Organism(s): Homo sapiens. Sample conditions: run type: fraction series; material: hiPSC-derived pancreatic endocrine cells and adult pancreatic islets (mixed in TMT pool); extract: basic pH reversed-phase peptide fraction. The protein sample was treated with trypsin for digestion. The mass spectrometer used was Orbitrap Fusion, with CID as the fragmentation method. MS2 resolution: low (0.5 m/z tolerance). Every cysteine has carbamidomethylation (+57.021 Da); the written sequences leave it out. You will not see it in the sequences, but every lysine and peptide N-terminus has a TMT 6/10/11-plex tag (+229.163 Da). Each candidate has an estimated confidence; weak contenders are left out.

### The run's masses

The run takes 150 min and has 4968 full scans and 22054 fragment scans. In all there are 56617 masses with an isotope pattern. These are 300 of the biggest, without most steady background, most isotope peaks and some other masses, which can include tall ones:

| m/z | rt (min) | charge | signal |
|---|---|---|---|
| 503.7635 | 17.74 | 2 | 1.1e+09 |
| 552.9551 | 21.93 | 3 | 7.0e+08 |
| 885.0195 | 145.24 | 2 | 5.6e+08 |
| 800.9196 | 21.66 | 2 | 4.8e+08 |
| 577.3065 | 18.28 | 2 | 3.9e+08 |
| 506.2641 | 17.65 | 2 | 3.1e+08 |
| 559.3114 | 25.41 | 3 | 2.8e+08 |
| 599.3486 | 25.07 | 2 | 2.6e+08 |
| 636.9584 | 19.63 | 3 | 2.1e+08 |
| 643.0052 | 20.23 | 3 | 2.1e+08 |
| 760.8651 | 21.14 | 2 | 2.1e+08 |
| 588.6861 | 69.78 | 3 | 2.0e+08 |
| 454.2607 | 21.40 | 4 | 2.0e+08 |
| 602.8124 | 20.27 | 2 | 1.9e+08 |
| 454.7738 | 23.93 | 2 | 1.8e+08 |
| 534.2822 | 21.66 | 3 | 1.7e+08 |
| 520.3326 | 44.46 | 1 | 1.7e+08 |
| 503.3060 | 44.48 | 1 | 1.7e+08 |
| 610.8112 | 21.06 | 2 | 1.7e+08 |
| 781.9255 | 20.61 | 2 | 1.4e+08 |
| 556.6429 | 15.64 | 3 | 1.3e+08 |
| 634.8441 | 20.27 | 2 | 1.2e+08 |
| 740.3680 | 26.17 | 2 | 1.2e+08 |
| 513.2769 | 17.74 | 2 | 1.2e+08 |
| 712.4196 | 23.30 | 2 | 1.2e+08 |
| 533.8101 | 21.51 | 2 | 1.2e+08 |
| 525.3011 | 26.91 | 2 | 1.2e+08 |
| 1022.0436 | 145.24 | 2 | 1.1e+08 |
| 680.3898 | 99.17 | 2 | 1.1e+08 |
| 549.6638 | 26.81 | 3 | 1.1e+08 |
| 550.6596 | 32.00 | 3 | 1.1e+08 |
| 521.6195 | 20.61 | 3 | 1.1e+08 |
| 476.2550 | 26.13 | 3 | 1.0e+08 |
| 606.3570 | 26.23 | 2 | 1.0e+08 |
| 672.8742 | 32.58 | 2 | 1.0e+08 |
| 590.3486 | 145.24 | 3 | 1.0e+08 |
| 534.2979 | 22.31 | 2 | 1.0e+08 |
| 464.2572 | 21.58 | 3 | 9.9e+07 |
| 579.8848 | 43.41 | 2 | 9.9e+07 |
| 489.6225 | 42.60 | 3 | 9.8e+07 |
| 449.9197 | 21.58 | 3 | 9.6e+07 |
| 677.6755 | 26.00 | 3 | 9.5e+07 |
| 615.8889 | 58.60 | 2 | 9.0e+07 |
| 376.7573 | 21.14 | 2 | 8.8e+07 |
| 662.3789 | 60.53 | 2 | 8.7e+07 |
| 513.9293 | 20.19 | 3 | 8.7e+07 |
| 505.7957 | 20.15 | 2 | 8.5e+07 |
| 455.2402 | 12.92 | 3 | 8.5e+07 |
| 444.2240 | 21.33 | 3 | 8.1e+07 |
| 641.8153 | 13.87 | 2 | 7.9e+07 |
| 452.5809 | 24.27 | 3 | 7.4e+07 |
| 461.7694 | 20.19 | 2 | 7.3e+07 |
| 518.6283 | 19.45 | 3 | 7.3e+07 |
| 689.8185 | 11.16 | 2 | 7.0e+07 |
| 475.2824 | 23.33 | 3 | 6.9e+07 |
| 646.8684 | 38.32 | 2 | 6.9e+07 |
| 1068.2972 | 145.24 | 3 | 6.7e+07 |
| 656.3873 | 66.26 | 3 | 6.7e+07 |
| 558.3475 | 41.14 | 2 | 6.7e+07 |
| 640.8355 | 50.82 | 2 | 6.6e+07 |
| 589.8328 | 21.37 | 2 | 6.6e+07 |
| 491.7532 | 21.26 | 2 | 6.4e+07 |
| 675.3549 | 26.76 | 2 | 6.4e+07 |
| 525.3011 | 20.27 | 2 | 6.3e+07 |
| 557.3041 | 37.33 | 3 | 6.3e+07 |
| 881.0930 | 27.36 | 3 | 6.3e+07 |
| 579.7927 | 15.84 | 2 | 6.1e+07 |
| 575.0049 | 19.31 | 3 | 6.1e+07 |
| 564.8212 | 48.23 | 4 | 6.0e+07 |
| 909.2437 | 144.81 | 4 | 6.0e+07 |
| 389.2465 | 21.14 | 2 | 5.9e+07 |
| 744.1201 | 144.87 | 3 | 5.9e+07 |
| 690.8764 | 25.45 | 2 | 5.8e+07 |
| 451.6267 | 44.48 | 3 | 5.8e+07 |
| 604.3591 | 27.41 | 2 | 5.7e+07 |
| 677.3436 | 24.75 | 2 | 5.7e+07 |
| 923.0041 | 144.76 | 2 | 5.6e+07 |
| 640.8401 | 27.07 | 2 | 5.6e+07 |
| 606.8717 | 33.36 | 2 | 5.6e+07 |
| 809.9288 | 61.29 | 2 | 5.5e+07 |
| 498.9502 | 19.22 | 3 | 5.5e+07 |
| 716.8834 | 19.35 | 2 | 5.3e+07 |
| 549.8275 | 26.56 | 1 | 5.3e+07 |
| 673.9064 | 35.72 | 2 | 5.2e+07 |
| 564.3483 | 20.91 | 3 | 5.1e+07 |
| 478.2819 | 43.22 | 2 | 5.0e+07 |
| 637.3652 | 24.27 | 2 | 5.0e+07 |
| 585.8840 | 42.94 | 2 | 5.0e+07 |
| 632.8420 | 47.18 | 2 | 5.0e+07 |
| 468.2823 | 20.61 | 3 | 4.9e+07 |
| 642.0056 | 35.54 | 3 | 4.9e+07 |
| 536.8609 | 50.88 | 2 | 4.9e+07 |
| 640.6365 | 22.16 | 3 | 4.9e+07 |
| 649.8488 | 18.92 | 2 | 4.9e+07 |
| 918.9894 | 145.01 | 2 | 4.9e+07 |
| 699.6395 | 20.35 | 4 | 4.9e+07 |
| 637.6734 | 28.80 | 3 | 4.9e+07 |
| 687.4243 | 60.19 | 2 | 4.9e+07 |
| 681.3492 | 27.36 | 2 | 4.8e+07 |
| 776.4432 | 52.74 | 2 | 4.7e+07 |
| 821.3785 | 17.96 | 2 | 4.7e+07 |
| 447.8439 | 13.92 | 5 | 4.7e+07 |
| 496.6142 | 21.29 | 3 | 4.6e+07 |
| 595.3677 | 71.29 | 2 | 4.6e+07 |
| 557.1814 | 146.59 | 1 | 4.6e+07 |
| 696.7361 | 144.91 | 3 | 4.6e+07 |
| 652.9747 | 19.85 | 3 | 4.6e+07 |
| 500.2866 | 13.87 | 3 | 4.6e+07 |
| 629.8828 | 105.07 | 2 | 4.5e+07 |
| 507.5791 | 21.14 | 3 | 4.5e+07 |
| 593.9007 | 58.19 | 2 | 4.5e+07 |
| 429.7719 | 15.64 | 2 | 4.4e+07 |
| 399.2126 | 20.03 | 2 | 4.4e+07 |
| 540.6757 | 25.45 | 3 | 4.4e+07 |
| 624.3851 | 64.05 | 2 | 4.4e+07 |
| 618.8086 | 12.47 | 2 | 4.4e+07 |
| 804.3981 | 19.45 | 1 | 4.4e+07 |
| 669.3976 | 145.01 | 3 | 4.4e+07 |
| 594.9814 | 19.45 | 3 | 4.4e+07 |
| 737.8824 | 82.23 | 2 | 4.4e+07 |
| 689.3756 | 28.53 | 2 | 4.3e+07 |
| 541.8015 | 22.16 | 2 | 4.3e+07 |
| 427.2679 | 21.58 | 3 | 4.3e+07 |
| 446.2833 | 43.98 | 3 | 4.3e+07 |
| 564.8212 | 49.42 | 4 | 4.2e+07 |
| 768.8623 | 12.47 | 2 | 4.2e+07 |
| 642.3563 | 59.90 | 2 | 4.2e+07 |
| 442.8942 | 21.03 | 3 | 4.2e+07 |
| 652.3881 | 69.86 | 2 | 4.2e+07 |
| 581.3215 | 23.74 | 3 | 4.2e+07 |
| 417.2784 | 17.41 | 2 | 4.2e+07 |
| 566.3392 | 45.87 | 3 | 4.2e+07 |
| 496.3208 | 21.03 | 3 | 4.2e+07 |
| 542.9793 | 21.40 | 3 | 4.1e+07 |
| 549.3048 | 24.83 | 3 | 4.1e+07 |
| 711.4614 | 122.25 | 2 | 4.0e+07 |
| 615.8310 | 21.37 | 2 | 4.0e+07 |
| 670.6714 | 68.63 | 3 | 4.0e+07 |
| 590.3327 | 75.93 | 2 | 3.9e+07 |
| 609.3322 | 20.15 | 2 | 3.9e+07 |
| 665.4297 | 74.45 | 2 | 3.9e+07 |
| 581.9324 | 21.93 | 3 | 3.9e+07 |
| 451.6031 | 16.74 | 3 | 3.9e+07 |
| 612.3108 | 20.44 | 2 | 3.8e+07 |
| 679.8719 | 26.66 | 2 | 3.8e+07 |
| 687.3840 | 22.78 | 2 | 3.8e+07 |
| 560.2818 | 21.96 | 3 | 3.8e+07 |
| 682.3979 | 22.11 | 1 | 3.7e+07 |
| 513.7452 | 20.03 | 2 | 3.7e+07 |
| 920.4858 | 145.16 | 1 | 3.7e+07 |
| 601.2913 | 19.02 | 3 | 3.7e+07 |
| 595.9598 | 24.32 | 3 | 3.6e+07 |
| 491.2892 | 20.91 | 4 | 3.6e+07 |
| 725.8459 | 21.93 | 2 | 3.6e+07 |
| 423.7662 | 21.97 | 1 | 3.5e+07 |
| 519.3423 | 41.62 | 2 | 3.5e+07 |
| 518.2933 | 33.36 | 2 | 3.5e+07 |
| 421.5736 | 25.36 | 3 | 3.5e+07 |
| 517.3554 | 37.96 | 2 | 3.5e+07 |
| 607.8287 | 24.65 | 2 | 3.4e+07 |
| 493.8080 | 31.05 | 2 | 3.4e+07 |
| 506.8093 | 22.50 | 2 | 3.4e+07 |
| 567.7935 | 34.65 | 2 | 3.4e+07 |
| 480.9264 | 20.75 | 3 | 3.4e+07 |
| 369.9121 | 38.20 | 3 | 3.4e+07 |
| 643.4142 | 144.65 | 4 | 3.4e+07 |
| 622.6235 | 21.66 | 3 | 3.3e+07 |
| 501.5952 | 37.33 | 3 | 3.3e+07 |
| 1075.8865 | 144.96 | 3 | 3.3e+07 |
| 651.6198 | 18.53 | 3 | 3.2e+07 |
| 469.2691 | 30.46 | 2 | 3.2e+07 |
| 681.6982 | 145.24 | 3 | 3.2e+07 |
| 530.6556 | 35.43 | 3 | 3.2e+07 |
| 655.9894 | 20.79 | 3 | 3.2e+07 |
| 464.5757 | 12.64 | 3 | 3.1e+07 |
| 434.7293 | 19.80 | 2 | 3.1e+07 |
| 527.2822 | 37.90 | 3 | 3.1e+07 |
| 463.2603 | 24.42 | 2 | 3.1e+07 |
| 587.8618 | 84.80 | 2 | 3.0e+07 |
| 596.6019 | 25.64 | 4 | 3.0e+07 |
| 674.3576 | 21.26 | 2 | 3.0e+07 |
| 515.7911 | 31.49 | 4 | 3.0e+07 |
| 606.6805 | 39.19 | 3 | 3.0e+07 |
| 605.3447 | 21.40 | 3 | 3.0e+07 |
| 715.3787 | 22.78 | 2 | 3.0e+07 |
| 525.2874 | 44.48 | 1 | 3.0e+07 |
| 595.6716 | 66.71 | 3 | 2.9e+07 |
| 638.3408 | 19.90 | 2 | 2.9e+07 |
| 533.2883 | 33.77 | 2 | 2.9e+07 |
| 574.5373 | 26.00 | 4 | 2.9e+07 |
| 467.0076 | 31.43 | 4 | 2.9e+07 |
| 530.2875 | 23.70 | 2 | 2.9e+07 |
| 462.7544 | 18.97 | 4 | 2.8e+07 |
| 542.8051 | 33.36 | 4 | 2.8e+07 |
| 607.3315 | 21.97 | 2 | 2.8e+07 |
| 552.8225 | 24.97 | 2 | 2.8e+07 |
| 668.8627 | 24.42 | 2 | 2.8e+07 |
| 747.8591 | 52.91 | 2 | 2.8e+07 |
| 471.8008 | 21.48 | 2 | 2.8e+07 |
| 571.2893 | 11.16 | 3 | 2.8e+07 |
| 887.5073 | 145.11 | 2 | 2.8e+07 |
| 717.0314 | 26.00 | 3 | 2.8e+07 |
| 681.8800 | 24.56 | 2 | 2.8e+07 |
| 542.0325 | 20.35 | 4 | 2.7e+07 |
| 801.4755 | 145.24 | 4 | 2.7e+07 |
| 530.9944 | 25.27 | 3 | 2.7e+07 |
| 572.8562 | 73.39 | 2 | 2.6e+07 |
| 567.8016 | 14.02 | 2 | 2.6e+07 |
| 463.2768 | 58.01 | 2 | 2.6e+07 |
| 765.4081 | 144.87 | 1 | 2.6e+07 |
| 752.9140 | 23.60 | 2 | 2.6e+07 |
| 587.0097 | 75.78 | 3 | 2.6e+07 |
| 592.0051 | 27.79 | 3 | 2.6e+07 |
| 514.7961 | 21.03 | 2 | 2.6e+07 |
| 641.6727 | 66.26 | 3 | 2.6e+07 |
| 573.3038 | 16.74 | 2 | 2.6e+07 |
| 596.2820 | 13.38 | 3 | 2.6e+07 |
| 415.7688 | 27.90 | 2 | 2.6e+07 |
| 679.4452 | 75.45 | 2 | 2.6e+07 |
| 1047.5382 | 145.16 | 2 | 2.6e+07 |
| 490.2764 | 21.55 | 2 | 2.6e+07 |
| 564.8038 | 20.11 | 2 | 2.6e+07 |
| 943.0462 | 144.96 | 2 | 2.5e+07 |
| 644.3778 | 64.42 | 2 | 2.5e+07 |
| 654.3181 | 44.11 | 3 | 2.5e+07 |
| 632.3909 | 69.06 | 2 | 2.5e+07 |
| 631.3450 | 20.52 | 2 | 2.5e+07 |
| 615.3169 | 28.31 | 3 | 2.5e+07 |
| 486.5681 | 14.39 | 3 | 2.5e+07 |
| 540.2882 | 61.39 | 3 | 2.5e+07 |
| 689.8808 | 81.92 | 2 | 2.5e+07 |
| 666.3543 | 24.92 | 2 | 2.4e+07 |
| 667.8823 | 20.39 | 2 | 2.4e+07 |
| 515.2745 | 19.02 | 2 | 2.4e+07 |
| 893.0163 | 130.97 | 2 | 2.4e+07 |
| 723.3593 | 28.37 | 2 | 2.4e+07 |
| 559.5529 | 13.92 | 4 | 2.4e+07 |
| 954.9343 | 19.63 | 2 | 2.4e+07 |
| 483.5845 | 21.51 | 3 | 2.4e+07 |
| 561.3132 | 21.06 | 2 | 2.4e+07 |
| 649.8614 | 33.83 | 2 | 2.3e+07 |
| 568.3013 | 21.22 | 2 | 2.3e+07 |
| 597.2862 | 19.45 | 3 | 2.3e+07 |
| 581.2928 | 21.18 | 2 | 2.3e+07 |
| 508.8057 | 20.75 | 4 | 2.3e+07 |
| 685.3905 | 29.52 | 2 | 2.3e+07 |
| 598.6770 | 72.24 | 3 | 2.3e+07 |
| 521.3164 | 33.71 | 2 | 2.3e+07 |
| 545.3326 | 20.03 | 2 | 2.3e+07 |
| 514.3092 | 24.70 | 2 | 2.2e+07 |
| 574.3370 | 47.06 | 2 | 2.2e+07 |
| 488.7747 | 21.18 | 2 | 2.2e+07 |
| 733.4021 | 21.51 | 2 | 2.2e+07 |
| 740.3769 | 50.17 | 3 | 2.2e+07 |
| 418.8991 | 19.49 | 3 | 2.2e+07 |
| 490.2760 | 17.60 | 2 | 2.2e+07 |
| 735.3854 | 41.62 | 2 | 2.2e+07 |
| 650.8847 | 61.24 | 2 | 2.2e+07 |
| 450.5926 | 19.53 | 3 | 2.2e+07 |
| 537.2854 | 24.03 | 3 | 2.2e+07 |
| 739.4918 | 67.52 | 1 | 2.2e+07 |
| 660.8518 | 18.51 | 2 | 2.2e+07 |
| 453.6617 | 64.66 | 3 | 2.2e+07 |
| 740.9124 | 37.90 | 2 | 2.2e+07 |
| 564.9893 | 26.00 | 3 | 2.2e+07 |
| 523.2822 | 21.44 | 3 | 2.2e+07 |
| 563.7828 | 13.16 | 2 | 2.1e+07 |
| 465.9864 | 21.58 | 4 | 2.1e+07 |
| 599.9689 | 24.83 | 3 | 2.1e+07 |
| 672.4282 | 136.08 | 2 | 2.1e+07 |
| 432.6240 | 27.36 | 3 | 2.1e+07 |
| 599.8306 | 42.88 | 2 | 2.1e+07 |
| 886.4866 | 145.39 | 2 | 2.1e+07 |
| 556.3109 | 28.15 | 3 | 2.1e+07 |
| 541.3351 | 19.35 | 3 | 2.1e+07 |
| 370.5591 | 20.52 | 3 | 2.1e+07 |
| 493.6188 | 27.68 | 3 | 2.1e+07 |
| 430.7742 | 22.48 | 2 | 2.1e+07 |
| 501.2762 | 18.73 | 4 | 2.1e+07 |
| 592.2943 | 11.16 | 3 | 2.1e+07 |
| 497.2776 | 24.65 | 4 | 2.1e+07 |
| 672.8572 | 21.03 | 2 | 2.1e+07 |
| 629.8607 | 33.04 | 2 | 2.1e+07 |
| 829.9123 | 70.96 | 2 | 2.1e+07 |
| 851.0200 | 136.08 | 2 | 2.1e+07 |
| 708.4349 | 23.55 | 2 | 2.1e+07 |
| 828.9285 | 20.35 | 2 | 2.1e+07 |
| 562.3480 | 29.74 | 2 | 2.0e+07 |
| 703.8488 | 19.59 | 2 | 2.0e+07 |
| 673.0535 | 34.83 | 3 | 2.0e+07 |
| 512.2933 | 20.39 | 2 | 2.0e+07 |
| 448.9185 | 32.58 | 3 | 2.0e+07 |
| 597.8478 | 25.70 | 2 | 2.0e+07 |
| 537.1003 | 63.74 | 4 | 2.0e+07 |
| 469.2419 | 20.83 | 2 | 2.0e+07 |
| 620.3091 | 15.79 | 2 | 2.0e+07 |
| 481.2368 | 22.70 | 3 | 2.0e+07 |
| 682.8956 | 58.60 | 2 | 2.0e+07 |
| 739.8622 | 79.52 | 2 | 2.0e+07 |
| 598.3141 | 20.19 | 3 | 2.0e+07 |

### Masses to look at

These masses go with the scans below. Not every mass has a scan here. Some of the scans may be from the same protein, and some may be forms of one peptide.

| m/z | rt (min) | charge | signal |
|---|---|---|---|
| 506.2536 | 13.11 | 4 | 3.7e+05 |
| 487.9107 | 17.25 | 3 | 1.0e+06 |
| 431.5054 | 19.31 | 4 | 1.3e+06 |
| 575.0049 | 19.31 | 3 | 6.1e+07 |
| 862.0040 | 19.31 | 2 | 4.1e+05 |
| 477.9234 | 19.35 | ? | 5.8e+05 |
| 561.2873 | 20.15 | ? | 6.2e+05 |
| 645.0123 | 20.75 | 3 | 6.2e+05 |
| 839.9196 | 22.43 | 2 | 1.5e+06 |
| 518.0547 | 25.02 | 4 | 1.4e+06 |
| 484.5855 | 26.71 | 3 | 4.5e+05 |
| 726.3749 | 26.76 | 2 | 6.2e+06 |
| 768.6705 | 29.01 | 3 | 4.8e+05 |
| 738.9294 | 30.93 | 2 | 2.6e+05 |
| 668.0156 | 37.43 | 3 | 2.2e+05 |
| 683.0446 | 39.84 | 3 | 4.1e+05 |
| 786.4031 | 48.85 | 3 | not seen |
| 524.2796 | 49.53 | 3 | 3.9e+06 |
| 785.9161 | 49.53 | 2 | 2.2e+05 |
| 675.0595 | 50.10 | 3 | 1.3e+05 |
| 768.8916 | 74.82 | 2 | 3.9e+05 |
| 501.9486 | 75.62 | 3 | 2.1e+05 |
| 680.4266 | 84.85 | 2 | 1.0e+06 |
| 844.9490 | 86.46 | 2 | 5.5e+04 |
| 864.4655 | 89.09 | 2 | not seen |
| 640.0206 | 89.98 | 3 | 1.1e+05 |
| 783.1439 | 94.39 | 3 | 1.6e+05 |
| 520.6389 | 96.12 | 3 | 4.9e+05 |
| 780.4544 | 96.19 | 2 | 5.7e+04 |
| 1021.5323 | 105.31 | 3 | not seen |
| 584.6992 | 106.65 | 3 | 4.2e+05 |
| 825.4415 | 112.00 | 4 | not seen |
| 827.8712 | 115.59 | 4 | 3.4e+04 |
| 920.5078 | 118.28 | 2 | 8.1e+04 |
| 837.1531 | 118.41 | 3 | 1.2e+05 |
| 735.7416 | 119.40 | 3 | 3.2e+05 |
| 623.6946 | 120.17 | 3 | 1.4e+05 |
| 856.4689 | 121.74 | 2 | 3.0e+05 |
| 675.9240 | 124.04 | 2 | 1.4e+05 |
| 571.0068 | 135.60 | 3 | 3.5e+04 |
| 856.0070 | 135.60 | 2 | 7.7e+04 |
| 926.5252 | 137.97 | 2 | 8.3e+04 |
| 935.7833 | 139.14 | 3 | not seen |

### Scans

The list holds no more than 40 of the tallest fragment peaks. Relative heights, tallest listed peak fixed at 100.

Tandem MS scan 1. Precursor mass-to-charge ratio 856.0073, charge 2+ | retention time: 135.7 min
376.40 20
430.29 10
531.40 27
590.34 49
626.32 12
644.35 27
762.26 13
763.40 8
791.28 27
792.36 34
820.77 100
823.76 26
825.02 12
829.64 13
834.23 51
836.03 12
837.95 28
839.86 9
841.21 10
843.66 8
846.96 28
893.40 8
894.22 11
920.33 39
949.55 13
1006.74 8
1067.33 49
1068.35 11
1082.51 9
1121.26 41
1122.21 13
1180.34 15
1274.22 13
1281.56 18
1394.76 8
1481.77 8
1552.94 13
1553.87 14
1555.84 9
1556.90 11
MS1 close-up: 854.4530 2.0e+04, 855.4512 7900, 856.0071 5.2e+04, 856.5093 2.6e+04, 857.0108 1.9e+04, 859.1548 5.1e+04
Fragment annotation:
430.29 b2
531.40 b3
590.34 y3
626.32 b4-H2O
644.35 b4
762.26 y5
791.28 b5
846.96 prec-H2O^2
920.33 y7
949.55 b7
1067.33 y8
1068.35 y8 iso1
1121.26 b9
1122.21 b9 iso1
1180.34 y9
1281.56 y10
1394.76 y11
Candidate sequences:
#1 SLTIFGTGDTLK (confidence 99%)
Source protein: UPF0415 protein C7orf25 (C7orf25, Q9BPX7)

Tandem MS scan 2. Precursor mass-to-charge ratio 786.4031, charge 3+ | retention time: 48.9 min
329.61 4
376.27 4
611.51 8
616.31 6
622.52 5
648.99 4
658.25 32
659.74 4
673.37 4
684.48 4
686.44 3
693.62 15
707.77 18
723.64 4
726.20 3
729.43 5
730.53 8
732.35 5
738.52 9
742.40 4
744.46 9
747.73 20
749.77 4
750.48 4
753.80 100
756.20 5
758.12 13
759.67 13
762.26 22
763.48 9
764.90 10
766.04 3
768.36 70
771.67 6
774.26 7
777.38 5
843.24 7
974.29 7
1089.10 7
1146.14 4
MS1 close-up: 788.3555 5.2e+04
Fragment annotation:
329.61 y4^2
376.27 y1
616.31 b4
658.25 y4
693.62 b12^2
758.12 b13^2
768.36 y5-H2O
777.38 b14-H2O^2
843.24 y6
974.29 b7
Candidate sequences:
#1 AEDAPNFDGPAAEGQPGQK (confidence 65%)
Source protein: Eukaryotic translation initiation factor 4 gamma 2 (EIF4G2, P78344), if the peptide is right

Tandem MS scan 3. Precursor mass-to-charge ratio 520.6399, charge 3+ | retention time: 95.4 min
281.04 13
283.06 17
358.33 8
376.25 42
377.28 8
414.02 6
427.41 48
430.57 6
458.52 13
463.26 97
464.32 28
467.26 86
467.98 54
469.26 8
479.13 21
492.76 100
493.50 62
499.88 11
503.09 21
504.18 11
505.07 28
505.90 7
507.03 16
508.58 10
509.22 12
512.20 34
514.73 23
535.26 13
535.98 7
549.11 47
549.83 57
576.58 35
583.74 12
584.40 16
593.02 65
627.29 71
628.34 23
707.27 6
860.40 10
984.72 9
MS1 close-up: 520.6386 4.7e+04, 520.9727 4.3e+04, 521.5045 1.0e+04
Fragment annotation:
358.33 y1-H2O
376.25 y1
377.28 y1 iso1
427.41 b5^2
463.26 y2
464.32 y2 iso1
467.26 y6^2
492.76 b6^2
549.11 b7^2
576.58 y3
583.74 b8-H2O^2
593.02 b8^2
627.29 b3
628.34 b3 iso1
707.27 y4
Candidate sequences:
#1 HFLPEMLSK (confidence 99%)
Source protein: Eukaryotic translation initiation factor 4 gamma 2 (EIF4G2, P78344)

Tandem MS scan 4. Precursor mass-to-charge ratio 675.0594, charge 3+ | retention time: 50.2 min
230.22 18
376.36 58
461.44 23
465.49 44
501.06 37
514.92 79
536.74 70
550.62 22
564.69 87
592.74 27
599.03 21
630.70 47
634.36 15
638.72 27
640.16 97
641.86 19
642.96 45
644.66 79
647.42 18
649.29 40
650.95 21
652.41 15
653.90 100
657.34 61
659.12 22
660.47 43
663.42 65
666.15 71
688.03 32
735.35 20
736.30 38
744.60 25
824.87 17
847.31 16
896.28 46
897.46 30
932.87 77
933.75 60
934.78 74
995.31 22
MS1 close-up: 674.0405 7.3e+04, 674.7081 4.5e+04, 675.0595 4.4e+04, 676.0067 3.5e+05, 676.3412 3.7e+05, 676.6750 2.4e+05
Fragment annotation:
376.36 y1
465.49 b5^2
514.92 b6^2
564.69 b7^2
644.66 b8^2
649.29 y3
688.03 b9^2
735.35 b10-H2O^2
736.30 y4
744.60 b10^2
824.87 b11^2
896.28 y5
897.46 y5 iso1
995.31 y6
Candidate sequences:
#1 GKSPTVVCSLCK (confidence 99%)
Source protein: Terminal uridylyltransferase 7 (TUT7, Q5VYS8)

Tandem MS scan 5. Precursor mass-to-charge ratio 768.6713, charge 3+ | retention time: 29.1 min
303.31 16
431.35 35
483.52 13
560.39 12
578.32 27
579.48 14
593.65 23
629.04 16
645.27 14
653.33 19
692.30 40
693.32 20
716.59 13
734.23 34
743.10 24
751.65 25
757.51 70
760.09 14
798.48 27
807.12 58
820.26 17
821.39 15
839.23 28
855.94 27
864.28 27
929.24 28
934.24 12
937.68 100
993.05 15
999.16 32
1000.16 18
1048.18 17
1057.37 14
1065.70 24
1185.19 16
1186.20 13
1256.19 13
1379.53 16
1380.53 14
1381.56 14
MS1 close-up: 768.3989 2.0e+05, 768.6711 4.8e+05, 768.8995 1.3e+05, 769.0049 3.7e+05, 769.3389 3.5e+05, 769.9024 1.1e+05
Fragment annotation:
303.31 y2
431.35 y3
560.39 y9^2
578.32 y4
593.65 b8^2
629.04 b9^2
653.33 b3 or y11^2
692.30 y5
693.32 y5 iso1
734.23 b11-H2O^2
743.10 b11^2
807.12 b12^2
820.26 y6
839.23 b5
864.28 b13^2
934.24 y7
937.68 b14^2
999.16 b6
1000.16 b6 iso1
1065.70 b16^2
Candidate sequences:
#1 EYMDACGEANNQNFQQR (confidence 99%)
Source protein: Zinc finger CCHC domain-containing protein 8 (ZCCHC8, Q6NZY4)

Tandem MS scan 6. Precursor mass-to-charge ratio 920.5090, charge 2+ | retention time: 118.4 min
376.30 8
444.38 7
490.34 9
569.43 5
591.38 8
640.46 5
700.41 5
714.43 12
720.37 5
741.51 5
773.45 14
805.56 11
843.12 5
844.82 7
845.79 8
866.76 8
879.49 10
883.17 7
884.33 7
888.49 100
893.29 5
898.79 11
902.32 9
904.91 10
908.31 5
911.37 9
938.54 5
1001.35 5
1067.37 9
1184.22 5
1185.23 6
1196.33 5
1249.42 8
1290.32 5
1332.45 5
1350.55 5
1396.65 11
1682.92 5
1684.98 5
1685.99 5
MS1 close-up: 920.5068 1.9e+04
Fragment annotation:
376.30 y1
444.38 b2
591.38 y3
720.37 y4
773.45 b5
902.32 b6-H2O or y6-H2O
911.37 prec-H2O^2
1067.37 y7
1249.42 b9
1396.65 y10
Candidate sequences:
#1 VDSLEFSLESQK (confidence 99%)
Source protein: Centromere protein F (CENPF, P49454)

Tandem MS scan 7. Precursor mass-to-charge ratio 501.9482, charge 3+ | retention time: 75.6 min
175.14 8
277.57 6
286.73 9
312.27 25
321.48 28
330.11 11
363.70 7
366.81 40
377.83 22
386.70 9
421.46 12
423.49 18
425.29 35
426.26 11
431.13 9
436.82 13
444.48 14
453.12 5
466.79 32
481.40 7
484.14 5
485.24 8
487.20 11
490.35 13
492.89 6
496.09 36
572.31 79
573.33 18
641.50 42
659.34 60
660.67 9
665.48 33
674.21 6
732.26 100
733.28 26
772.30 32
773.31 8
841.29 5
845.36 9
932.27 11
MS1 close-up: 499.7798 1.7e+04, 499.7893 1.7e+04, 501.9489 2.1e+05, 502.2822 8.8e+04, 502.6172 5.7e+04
Fragment annotation:
175.14 y1
286.73 y4^2 or b3^2
312.27 y2
330.11 b4^2
366.81 y5^2
377.83 b5-H2O^2
386.70 b5^2
423.49 y6^2
425.29 y3
444.48 b2
466.79 y7^2 or b6^2
496.09 prec-H2O^3
572.31 y4 or b3
659.34 b4
665.48 b9^2
732.26 y5
733.28 y5 iso1
772.30 b5
773.31 b5 iso1
845.36 y6
932.27 y7 or b6
Candidate sequences:
#1 ITQSLCFIHR (confidence 99%)
Source protein: Man(5)GlcNAc(2)-PP-dolichol translocation protein RFT1 (RFT1, Q96AA3)

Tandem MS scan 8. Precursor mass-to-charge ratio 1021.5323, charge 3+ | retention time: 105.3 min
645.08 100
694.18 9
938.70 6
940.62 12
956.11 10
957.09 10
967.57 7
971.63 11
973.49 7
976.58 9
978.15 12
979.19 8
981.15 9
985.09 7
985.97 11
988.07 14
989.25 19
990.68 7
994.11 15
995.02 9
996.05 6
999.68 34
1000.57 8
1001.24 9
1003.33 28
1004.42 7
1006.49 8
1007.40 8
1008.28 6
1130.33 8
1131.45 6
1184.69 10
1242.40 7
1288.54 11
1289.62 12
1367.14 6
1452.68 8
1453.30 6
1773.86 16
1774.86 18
Fragment annotation:
645.08 y7^2
694.18 b4
938.70 y12^2
956.11 b6
976.58 y4
994.11 y13-H2O^2
1003.33 y13^2
1184.69 y16^2
1242.40 y17^2
1288.54 y7
1773.86 b13
1774.86 b13 iso1
Candidate sequences:
#1 TTFDVYTESWAQDPSQENKK as its M+1 isotope (confidence 90%)
Source protein: Bile salt-activated lipase (CEL, P19835)

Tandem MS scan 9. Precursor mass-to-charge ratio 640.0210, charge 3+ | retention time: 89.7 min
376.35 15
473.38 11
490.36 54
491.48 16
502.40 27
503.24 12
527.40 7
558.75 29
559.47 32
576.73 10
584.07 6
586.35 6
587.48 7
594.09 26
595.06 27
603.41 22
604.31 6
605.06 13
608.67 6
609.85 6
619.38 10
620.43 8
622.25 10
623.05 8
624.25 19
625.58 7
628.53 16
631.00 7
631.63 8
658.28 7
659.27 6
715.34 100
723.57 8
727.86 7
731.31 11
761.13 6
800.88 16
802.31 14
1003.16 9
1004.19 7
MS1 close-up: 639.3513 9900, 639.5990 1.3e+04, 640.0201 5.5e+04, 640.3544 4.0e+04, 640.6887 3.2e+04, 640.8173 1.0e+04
Fragment annotation:
376.35 y1
490.36 y2
491.48 y2 iso1
502.40 b6^2
558.75 b7^2
586.35 y3-NH3
594.09 b8^2
603.41 y3
658.28 b9^2
715.34 b10^2
731.31 y4
761.13 b4
802.31 y5
Candidate sequences:
#1 CELENQIAQLNK (confidence 99%)
Source protein: Centromere protein F (CENPF, P49454)

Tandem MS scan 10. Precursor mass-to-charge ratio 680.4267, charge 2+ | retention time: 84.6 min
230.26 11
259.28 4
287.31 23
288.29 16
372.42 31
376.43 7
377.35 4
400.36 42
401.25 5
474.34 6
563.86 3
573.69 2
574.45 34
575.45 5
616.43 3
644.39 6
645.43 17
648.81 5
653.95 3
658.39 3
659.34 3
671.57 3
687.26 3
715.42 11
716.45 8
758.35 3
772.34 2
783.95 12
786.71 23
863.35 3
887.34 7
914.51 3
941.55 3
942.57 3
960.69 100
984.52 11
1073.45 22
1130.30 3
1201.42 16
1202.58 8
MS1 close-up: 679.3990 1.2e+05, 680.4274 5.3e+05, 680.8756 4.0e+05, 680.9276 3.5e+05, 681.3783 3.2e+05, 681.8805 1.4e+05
Fragment annotation:
259.28 a1
287.31 b1
372.42 a2
376.43 y1
400.36 b2
401.25 b2 iso1
574.45 y3
575.45 y3 iso1
616.43 a4
644.39 b4
645.43 y4
671.57 prec-H2O^2
715.42 b5
786.71 b6
942.57 y7-H2O
960.69 y7
984.52 b8
1073.45 y8
Candidate sequences:
#1 GIPFAAPTK (confidence 99%)
Source protein: Bile salt-activated lipase (CEL, P19835)

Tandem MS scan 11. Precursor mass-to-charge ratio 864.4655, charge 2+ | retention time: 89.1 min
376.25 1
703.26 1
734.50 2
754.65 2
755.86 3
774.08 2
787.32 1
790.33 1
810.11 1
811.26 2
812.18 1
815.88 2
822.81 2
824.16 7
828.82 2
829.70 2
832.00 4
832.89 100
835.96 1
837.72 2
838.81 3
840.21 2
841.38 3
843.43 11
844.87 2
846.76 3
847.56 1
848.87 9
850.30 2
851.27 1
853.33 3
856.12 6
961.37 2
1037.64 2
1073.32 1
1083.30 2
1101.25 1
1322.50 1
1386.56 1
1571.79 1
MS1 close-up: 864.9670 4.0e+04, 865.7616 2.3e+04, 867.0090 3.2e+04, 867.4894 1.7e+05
Fragment annotation: -
Candidate sequences:
#1 INFVM(ox)CEVNK (confidence 90%)
Source protein: BAG family molecular chaperone regulator 5 (BAG5, Q9UL15)

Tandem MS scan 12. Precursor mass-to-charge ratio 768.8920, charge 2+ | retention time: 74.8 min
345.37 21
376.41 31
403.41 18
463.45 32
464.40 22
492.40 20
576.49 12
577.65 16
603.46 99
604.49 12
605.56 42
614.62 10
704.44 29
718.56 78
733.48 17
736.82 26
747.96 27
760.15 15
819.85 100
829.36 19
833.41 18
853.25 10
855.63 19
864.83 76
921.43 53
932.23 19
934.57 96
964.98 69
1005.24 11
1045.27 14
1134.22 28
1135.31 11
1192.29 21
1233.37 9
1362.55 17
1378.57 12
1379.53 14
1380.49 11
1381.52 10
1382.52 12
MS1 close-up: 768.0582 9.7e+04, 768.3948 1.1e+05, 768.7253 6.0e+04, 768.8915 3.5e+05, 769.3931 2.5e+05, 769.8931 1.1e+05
Fragment annotation:
345.37 b1
403.41 y3
492.40 b2
577.65 a3
603.46 y5
604.49 y5 iso1
605.56 b3
704.44 b4
718.56 y6
760.15 prec-H2O^2
819.85 b5
833.41 y7
934.57 b6
1362.55 b10
Candidate sequences:
#1 DFLVDDAEVER (confidence 99%)
Source protein: bMERB domain-containing protein 1 (BMERB1, Q96MC5)

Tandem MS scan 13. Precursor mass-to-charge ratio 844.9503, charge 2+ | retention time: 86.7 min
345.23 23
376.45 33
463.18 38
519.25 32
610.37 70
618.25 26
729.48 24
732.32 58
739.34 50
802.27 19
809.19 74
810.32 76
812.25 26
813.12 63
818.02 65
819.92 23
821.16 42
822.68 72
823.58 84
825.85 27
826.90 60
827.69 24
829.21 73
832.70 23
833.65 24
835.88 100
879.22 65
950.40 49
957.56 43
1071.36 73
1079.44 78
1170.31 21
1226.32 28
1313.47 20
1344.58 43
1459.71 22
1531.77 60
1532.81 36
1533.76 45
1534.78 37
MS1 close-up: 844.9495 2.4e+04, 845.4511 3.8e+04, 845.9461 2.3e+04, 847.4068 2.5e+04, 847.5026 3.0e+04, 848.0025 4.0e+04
Fragment annotation:
345.23 b1
376.45 y1
463.18 y2
519.25 b3
610.37 y3
618.25 b4
732.32 b5
739.34 y4
810.32 y5
835.88 prec-H2O^2
879.22 b6
950.40 b7
957.56 y6
1071.36 y7
1079.44 b8
1170.31 y8
1226.32 b9
1313.47 b10
1344.58 y10
Candidate sequences:
#1 DSSVNFAEFSK (confidence 99%)
Source protein: High mobility group protein B2 (HMGB2, P26583)

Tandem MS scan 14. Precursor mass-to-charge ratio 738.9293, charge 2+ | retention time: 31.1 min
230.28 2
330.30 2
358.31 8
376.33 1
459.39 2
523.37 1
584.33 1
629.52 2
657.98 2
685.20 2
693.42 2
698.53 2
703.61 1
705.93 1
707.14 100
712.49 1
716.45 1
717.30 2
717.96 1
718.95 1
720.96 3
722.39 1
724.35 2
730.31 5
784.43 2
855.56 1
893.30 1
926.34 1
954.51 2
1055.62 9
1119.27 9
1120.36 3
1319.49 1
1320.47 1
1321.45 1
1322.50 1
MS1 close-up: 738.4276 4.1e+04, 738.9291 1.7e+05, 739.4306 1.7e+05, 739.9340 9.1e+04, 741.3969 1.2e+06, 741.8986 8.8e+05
Fragment annotation:
330.30 a1
358.31 b1
685.20 b4
693.42 y4
954.51 b7
1119.27 y8
1120.36 y8 iso1
Candidate sequences:
#1 QPETVAVM(ox)K (confidence 99%)
Source protein: Carboxypeptidase M (CPM, P14384)

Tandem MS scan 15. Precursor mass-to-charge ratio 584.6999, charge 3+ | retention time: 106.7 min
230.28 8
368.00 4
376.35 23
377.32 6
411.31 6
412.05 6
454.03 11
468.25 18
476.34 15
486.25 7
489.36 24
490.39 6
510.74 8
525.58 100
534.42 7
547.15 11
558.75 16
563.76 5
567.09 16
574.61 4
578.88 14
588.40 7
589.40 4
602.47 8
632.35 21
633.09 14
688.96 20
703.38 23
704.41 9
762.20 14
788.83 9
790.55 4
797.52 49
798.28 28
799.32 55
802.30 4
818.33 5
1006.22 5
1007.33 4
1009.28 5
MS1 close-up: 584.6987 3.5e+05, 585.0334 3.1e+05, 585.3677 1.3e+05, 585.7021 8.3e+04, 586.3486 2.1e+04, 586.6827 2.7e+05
Fragment annotation:
368.00 b2^2
376.35 y1
411.31 b3^2
468.25 b4^2
489.36 y2
490.39 y2 iso1
525.58 b5^2
578.88 prec-H2O^3
588.40 y3
632.35 b7^2
703.38 y4
704.41 y4 iso1
818.33 y5
Candidate sequences:
#1 FKSLDDVIK (confidence 99%)
Source protein: Aldehyde dehydrogenase 1A1 (ALDH1A1, P00352)

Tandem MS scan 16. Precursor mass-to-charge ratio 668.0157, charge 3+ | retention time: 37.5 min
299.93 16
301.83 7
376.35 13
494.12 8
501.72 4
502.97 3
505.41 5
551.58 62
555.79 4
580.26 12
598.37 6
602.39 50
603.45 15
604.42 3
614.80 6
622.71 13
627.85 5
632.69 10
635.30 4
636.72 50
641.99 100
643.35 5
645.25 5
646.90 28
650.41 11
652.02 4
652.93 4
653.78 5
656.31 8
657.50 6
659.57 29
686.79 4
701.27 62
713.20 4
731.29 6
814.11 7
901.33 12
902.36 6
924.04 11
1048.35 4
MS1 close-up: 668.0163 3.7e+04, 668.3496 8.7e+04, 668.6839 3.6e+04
Fragment annotation:
299.93 b3^2
301.83 y3^2
376.35 y1
494.12 b6^2
505.41 y2
551.58 b7^2
580.26 b8^2 or b3-H2O
598.37 b3
602.39 y3
603.45 y3 iso1
636.72 b9^2
701.27 b10^2
731.29 y4
814.11 b12^2
901.33 y6
902.36 y6 iso1
Candidate sequences:
#1 RPDQMEDGLEPEK (confidence 99%)
Source protein: Kinesin-like protein KIFC1 (KIFC1, Q9BW19)

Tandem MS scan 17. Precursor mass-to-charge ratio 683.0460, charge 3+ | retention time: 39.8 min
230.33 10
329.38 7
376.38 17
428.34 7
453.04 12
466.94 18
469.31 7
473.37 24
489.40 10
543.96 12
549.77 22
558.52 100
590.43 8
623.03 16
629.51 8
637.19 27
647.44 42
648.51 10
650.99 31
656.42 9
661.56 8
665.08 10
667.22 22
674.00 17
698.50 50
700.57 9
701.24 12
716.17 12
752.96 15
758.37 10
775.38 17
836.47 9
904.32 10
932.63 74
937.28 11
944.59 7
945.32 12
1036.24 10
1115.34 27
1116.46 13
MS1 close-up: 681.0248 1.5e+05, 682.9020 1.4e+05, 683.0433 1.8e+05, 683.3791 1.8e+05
Fragment annotation:
376.38 y1
466.94 b6^2
473.37 b2
489.40 y2
543.96 b8^2
558.52 y8^2
590.43 y3
629.51 y4-H2O
637.19 b9^2
647.44 y4
648.51 y4 iso1
698.50 b4
701.24 b10^2
775.38 y5
932.63 b6
944.59 y6-NH3
Candidate sequences:
#1 ENPQPHPGWQGTLK (confidence 99%)
Source protein: Bile salt-activated lipase (CEL, P19835)

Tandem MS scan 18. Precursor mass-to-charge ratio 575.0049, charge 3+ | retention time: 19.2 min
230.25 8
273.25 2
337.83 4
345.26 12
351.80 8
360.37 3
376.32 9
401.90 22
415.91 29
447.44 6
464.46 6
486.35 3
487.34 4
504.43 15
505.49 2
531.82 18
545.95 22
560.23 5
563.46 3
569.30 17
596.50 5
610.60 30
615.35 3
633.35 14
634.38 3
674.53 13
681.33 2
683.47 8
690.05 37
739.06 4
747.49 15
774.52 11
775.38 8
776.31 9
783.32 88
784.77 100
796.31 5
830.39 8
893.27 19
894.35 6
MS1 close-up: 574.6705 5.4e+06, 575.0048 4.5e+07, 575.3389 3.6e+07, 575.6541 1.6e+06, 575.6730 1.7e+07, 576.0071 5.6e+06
Fragment annotation:
345.26 b1
351.80 b2^2
376.32 y1
415.91 b3^2
447.44 y5^2
464.46 b4^2
486.35 y2-H2O
487.34 y2-NH3
504.43 y2
505.49 y2 iso1
545.95 b5^2
569.30 prec-H2O^3
610.60 b6^2
615.35 y3-H2O
633.35 y3
634.38 y3 iso1
674.53 b7^2 or a2
690.05 y7^2
796.31 y4
830.39 b3
893.27 y5
894.35 y5 iso1
Candidate sequences:
#1 DKQPYEQK (confidence 99%)
Source protein: High mobility group protein B2 (HMGB2, P26583)

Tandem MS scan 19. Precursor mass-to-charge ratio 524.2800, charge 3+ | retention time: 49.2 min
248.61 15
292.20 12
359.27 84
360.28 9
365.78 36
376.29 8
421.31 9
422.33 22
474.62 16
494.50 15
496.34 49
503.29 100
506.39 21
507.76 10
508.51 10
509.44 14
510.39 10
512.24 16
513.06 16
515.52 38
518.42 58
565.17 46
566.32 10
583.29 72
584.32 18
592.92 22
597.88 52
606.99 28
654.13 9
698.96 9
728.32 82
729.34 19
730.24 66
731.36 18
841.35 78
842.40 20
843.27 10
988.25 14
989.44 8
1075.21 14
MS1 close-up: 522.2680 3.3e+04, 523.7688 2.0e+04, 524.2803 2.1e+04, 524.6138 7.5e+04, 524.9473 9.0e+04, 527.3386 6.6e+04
Fragment annotation:
248.61 y4^2
292.20 y5^2
359.27 y3
360.28 y3 iso1
365.78 y6^2
421.31 b5^2
422.33 y7^2
496.34 y4
518.42 prec-H2O^3
565.17 b3
566.32 b3 iso1
583.29 y5
584.32 y5 iso1
597.88 b8-H2O^2
606.99 b8^2
698.96 b10^2
728.32 b4
729.34 b4 iso1
730.24 y6
731.36 y6 iso1
841.35 b5
842.40 b5 iso1
Candidate sequences:
#1 TYAYLFSHPSR (confidence 99%)
Source protein: Bile salt-activated lipase (CEL, P19835)

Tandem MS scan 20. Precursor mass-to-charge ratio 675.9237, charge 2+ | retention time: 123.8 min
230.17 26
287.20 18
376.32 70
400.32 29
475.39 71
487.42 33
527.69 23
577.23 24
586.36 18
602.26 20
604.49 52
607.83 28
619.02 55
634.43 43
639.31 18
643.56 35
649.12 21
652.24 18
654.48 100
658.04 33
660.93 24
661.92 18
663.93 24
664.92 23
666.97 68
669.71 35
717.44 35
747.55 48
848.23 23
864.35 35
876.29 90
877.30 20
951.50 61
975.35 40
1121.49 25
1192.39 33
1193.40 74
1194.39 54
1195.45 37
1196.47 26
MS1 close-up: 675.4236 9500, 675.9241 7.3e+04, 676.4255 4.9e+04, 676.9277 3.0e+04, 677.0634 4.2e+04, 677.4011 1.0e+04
Fragment annotation:
287.20 b1
376.32 y1
400.32 b2
475.39 y2
487.42 b3
586.36 y3-H2O
604.49 y3
634.43 b4
666.97 prec-H2O^2
717.44 y4
747.55 b5
864.35 y5
951.50 y6
Candidate sequences:
#1 GLSFLEVK (confidence 99%)
Source protein: Neuroguidin (NGDN, Q8NEJ9)

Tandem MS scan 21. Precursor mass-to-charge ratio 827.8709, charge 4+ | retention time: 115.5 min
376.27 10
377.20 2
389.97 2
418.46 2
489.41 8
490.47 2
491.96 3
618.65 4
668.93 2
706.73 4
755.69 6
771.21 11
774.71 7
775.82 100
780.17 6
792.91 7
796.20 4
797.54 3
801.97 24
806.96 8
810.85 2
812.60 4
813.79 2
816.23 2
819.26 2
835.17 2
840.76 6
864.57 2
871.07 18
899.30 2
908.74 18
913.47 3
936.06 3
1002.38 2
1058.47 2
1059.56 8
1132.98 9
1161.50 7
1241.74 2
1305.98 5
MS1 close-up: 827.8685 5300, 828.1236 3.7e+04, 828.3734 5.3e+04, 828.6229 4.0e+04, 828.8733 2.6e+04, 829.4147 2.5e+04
Fragment annotation: -
Candidate sequences: no peptide assigned

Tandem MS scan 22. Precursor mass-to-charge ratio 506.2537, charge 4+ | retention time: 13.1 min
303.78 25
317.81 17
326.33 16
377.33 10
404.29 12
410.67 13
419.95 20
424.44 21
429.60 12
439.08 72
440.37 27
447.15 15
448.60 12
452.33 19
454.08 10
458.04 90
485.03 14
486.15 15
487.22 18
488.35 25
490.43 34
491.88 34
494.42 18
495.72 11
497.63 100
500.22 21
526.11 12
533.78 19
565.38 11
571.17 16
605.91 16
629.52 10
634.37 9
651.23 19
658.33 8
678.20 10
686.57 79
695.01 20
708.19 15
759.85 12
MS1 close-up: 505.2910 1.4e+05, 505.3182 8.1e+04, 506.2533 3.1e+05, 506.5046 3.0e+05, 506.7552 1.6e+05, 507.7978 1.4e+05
Fragment annotation:
317.81 b4^2
439.08 b11^3
447.15 y4 or y9^2
458.04 b12^3
486.15 y5-H2O
491.88 b8^2
565.38 b9^2
629.52 b10^2
634.37 b4
651.23 y6
686.57 b12^2
695.01 y14^2
708.19 y7
759.85 b13^2
Candidate sequences:
#1 GHPIPHGGM(ox)QGGFGGQSR (confidence 99%)
Source protein: Scaffold attachment factor B1 (SAFB, Q15424)

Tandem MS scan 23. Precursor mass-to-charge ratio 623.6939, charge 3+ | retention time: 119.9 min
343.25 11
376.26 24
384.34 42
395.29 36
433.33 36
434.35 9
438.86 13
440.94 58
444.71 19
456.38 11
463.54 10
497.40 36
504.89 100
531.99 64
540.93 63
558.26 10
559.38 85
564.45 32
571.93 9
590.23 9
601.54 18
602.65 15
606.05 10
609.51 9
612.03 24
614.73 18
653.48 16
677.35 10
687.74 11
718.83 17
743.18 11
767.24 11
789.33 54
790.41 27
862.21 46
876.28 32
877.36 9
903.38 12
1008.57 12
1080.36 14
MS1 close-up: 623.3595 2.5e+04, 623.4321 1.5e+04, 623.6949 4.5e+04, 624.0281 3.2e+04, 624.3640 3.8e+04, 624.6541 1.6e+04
Fragment annotation:
376.26 y1
384.34 b5^2
395.29 y5^2
433.33 y2
434.35 y2 iso1
438.86 y6^2
440.94 b6^2
497.40 b7^2
531.99 b8-H2O^2
540.93 b8^2
564.45 y3
653.48 b10^2
767.24 b5
789.33 y5
790.41 y5 iso1
876.28 y6
877.36 y6 iso1
Candidate sequences:
#1 ADLTHLLSPQMGK (confidence 99%)
Source protein: Exportin-4 (XPO4, Q9C0E2)

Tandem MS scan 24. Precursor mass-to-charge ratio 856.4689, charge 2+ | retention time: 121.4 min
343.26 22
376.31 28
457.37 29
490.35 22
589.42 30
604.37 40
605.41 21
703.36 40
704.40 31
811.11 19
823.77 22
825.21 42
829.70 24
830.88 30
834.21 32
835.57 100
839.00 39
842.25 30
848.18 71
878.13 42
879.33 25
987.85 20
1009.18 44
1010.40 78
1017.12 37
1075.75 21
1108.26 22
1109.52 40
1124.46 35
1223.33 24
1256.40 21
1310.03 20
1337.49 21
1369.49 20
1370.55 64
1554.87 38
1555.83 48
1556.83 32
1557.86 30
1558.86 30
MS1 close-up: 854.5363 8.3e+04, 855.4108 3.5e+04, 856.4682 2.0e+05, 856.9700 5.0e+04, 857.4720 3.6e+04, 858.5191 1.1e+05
Fragment annotation:
343.26 b1
376.31 y1
457.37 b2
490.35 y2
589.42 y3
604.37 b3
605.41 b3 iso1
703.36 b4
834.21 b5
878.13 y5
1009.18 y6
1108.26 y7
1369.49 y9
Candidate sequences:
#1 INFVMCEVNK (confidence 99%)
Source protein: BAG family molecular chaperone regulator 5 (BAG5, Q9UL15)

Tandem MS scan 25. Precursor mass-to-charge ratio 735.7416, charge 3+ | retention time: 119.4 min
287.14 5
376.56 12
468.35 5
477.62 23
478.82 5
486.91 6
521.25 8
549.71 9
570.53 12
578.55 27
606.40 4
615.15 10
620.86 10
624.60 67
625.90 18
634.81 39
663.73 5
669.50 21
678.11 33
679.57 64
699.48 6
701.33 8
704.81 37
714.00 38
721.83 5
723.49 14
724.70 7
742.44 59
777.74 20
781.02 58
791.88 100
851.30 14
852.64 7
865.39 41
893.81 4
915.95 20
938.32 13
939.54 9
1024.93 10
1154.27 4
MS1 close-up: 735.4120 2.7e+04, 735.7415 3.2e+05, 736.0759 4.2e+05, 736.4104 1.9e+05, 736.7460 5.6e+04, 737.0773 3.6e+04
Fragment annotation:
376.56 y1
477.62 y2
549.71 b7^2
606.40 y3-H2O
624.60 y3
634.81 b9^2
678.11 b10^2
723.49 y4
791.88 b13^2
865.39 b14^2
915.95 b15^2
Candidate sequences:
#1 RANN(deam)TFYGLSAGVFTK (confidence 50%)
#2 RAN(deam)NTFYGLSAGVFTK (confidence 45%)
Source protein: Aldehyde dehydrogenase 1A1 (ALDH1A1, P00352)

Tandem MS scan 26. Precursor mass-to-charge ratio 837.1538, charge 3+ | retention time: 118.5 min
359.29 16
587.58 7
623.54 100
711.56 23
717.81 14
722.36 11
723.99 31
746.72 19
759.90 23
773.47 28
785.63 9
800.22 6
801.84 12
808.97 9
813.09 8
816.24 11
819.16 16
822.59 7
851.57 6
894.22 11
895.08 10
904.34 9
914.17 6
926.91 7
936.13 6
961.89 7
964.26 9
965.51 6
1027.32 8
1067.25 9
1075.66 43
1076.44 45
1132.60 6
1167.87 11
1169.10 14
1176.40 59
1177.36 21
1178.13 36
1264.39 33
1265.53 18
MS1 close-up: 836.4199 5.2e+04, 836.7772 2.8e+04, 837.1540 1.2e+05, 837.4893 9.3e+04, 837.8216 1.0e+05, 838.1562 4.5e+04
Fragment annotation:
359.29 y3
623.54 b4^2
717.81 b12^3
722.36 y6
723.99 b6^2
773.47 b7^2
894.22 b9^2
936.13 b10-H2O^2
961.89 y14^2
964.26 y8
1067.25 b12-H2O^2
1076.44 b12^2
1132.60 b13^2
1167.87 b14^2
1264.39 y11
1265.53 y11 iso1
Candidate sequences:
#1 KKWDSNVIETFDIAR (confidence 99%)
Source protein: START domain-containing protein 10 (STARD10, Q9Y365)

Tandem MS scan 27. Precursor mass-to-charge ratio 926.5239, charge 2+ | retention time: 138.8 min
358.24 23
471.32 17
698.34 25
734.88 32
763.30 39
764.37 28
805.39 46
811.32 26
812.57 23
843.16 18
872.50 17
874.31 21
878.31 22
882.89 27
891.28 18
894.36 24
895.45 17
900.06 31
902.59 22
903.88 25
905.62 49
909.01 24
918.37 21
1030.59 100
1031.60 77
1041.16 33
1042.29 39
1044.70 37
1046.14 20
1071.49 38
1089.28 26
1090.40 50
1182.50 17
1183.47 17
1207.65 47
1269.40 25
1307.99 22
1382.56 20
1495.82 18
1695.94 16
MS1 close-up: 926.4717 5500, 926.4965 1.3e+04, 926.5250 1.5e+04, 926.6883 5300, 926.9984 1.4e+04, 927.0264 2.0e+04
Fragment annotation:
358.24 b1
471.32 b2
698.34 b4
763.30 y4
811.32 b5
878.31 y5
918.37 prec-NH3^2
1041.16 y6
1071.49 b7-H2O
1089.28 b7
Candidate sequences:
#1 QILNIYDLCNK (confidence 99%)
Source protein: Vacuolar protein sorting-associated protein 11 homolog (VPS11, Q9H270)

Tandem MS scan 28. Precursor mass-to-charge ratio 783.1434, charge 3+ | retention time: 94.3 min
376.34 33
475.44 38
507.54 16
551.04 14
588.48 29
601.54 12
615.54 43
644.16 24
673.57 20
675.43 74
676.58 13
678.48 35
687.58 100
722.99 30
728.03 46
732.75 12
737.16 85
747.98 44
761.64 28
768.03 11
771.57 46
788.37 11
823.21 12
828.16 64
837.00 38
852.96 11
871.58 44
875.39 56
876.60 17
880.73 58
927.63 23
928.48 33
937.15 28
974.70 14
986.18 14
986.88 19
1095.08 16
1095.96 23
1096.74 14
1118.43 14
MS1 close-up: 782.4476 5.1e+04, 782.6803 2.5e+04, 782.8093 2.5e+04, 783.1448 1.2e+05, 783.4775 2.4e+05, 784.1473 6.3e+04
Fragment annotation:
376.34 y1
475.44 y2
507.54 b5^2
551.04 b6^2 or y9-H2O^2
588.48 y3
644.16 b8^2
675.43 y4
676.58 y4 iso1
678.48 b9-H2O^2
687.58 b9^2 or a2
722.99 y12-H2O^2
728.03 b10-H2O^2
737.16 b10^2
771.57 b11-H2O^2 or y5-NH3
788.37 y5
828.16 b12-H2O^2
837.00 b12^2
875.39 y6
880.73 b13^2
937.15 b14^2
974.70 y7
986.88 b15^2
Candidate sequences:
#1 KQLGQSEGSVSLSLVK (confidence 99%)
Source protein: RNA exonuclease 4 (REXO4, Q9GZR2)

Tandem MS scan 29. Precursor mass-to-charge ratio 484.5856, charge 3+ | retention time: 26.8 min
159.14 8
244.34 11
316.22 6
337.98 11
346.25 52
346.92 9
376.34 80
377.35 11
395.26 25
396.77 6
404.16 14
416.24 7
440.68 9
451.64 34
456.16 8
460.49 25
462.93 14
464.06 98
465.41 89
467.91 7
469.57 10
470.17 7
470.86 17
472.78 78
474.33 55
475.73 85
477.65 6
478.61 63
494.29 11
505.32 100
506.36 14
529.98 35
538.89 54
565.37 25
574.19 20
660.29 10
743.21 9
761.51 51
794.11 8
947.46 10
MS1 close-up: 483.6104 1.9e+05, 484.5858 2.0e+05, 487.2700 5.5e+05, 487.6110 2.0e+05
Fragment annotation:
159.14 imm W
346.25 y3^2
376.34 y1
377.35 y1 iso1
396.77 y4^2
416.24 y5-H2O^2
460.49 a2
465.41 b6-H2O^2
470.17 b2-H2O
474.33 b6^2
478.61 prec-H2O^3
505.32 y2
506.36 y2 iso1
529.98 b7-H2O^2
538.89 b7^2
660.29 b4
761.51 b5
947.46 b6
Candidate sequences:
#1 EEN(deam)GTWEK (confidence 95%)
Source protein: Protein SEC13 homolog (SEC13, P55735)

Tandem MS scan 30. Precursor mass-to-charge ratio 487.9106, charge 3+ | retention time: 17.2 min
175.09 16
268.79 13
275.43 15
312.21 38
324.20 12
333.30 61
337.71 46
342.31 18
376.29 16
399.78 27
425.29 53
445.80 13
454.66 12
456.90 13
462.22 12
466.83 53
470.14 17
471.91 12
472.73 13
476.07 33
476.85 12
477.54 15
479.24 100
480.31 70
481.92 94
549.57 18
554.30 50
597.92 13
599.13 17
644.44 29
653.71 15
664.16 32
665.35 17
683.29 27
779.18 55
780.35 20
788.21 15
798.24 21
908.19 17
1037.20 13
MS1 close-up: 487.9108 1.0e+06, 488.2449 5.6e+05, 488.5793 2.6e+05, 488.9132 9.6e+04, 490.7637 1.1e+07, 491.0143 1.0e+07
Fragment annotation:
175.09 y1
312.21 y2
342.31 y5^2
399.78 y6^2
425.29 y3
445.80 b6-H2O^2
454.66 b6^2
462.22 b2-H2O
481.92 prec-H2O^3
554.30 y4
644.44 b9^2
664.16 b4
665.35 b4 iso1
683.29 y5
779.18 b5
780.35 b5 iso1
798.24 y6
908.19 b6
Candidate sequences:
#1 YSPSDEELHR (confidence 99%)
Source protein: Nuclear receptor subfamily 6 group A member 1 (NR6A1, Q15406)

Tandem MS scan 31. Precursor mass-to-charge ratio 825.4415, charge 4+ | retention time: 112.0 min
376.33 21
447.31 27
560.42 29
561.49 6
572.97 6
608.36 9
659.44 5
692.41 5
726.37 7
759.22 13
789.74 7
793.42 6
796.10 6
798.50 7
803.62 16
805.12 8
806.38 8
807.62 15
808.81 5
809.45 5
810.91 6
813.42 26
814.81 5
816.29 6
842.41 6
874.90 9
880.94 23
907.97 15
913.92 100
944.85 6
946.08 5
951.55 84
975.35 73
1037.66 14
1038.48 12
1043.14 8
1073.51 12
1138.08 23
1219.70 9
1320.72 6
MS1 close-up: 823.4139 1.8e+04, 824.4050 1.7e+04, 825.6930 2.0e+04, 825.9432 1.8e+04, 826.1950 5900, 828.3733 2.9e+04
Fragment annotation:
376.33 y1
447.31 y2
560.42 y3
561.49 y3 iso1
608.36 b10^2
659.44 y4
692.41 b12-H2O^2
726.37 b5
806.38 b6-NH3
1073.51 b8 or b17^2
1138.08 b18^2
1219.70 b19^2
1320.72 b21^2
Candidate sequences:
#1 LASPQPSYAADANDSKAEYSDVLAK (confidence 90%)
Source protein: Transcription factor Gibbin (AHDC1, Q5TGY3)

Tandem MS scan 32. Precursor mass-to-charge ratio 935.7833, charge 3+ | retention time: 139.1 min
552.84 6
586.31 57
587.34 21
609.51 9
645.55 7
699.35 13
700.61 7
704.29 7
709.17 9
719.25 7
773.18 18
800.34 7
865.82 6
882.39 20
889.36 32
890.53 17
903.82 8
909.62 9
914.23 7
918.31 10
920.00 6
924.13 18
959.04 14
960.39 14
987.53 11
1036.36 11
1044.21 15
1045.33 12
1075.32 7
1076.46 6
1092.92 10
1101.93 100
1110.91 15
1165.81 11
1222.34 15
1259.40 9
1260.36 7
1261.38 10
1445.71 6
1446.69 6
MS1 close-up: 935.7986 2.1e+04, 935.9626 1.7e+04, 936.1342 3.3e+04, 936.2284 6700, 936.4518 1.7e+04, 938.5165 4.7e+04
Fragment annotation:
586.31 y5
587.34 y5 iso1
699.35 y6
704.29 b4
800.34 y7
889.36 b6
890.53 b6 iso1
959.04 y17^2
960.39 b15^2
1101.93 b18-H2O^2
1110.91 b18^2
1259.40 b9
1260.36 b9 iso1
1445.71 b10
1446.69 b10 iso1
Candidate sequences:
#1 TPLYGQPSWWGEDDGSTLPDAQR (confidence 90%)
Source protein: Centrosomal protein of 170 kDa protein B (CEP170B, Q9Y4F5)

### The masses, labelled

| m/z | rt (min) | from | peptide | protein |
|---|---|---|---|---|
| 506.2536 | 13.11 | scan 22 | GHPIPHGGM(ox)QGGFGGQSR | SAFB |
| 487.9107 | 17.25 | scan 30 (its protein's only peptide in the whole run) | YSPSDEELHR | NR6A1 (rests on one peptide) |
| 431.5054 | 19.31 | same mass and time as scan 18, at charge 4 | DKQPYEQK | HMGB2 |
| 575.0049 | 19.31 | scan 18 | DKQPYEQK | HMGB2 |
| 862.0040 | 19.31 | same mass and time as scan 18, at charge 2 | DKQPYEQK | HMGB2 |
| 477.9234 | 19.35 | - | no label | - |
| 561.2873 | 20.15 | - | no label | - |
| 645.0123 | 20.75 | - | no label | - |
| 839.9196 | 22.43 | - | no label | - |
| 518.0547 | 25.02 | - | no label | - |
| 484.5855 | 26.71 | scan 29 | EEN(deam)GTWEK | SEC13 |
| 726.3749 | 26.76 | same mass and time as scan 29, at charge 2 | EEN(deam)GTWEK | SEC13 |
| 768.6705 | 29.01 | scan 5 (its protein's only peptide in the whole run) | EYMDACGEANNQNFQQR | ZCCHC8 (rests on one peptide) |
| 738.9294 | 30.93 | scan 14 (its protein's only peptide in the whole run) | QPETVAVM(ox)K | CPM (rests on one peptide) |
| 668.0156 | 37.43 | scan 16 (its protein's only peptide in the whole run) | RPDQMEDGLEPEK | KIFC1 (rests on one peptide) |
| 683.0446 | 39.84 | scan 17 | ENPQPHPGWQGTLK | CEL |
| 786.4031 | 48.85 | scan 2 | AEDAPNFDGPAAEGQPGQK (uncertain) | EIF4G2, if the peptide is right |
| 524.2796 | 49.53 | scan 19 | TYAYLFSHPSR | CEL |
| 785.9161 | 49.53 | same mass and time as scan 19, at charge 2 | TYAYLFSHPSR | CEL |
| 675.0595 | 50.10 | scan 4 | GKSPTVVCSLCK | TUT7 |
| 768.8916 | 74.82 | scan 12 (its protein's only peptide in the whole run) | DFLVDDAEVER | BMERB1 (rests on one peptide) |
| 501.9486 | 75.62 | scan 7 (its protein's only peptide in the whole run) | ITQSLCFIHR | RFT1 (rests on one peptide) |
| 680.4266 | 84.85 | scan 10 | GIPFAAPTK | CEL |
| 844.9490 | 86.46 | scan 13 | DSSVNFAEFSK | HMGB2 |
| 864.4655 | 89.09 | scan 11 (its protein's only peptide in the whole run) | INFVM(ox)CEVNK | BAG5 (rests on one peptide) |
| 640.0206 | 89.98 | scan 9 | CELENQIAQLNK | CENPF |
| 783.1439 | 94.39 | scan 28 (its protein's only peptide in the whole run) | KQLGQSEGSVSLSLVK | REXO4 (rests on one peptide) |
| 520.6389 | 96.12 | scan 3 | HFLPEMLSK | EIF4G2 |
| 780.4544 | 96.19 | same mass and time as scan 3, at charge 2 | HFLPEMLSK | EIF4G2 |
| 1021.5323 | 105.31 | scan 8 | TTFDVYTESWAQDPSQENKK as its M+1 isotope | CEL |
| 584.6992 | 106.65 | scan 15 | FKSLDDVIK | ALDH1A1 |
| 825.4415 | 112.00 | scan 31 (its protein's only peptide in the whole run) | LASPQPSYAADANDSKAEYSDVLAK | AHDC1 (rests on one peptide) |
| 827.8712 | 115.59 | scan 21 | no label | - |
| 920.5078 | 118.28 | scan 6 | VDSLEFSLESQK | CENPF |
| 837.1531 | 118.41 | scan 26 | KKWDSNVIETFDIAR | STARD10 |
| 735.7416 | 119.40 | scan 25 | RANN(deam)TFYGLSAGVFTK (site uncertain) | ALDH1A1 |
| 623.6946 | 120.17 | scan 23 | ADLTHLLSPQMGK | XPO4 |
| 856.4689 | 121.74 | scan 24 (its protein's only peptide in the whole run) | INFVMCEVNK | BAG5 (rests on one peptide) |
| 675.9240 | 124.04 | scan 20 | GLSFLEVK | NGDN |
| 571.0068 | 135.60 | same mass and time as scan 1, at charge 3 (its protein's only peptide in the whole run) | SLTIFGTGDTLK | C7orf25 (rests on one peptide) |
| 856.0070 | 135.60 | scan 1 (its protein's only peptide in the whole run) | SLTIFGTGDTLK | C7orf25 (rests on one peptide) |
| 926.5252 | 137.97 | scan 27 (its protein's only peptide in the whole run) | QILNIYDLCNK | VPS11 (rests on one peptide) |
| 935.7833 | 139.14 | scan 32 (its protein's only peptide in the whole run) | TPLYGQPSWWGEDDGSTLPDAQR | CEP170B (rests on one peptide) |

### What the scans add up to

- Scans 6 and 9: 2 peptides of Centromere protein F (CENPF, P49454). These scans cover residues 832-843 and 2052-2063 of its 3114 residues.
- Scans 8, 10, 17 and 19: 4 peptides of Bile salt-activated lipase (CEL, P19835). These scans cover residues 52-60, 63-76, 382-401 and 433-443 of its 753 residues.
- Scans 13 and 18: 2 peptides of High mobility group protein B2 (HMGB2, P26583). These scans cover residues 33-43 and 140-147 of its 209 residues.
- Scans 15 and 25: 2 peptides of Aldehyde dehydrogenase 1A1 (ALDH1A1, P00352). These scans cover residues 411-435 of its 501 residues.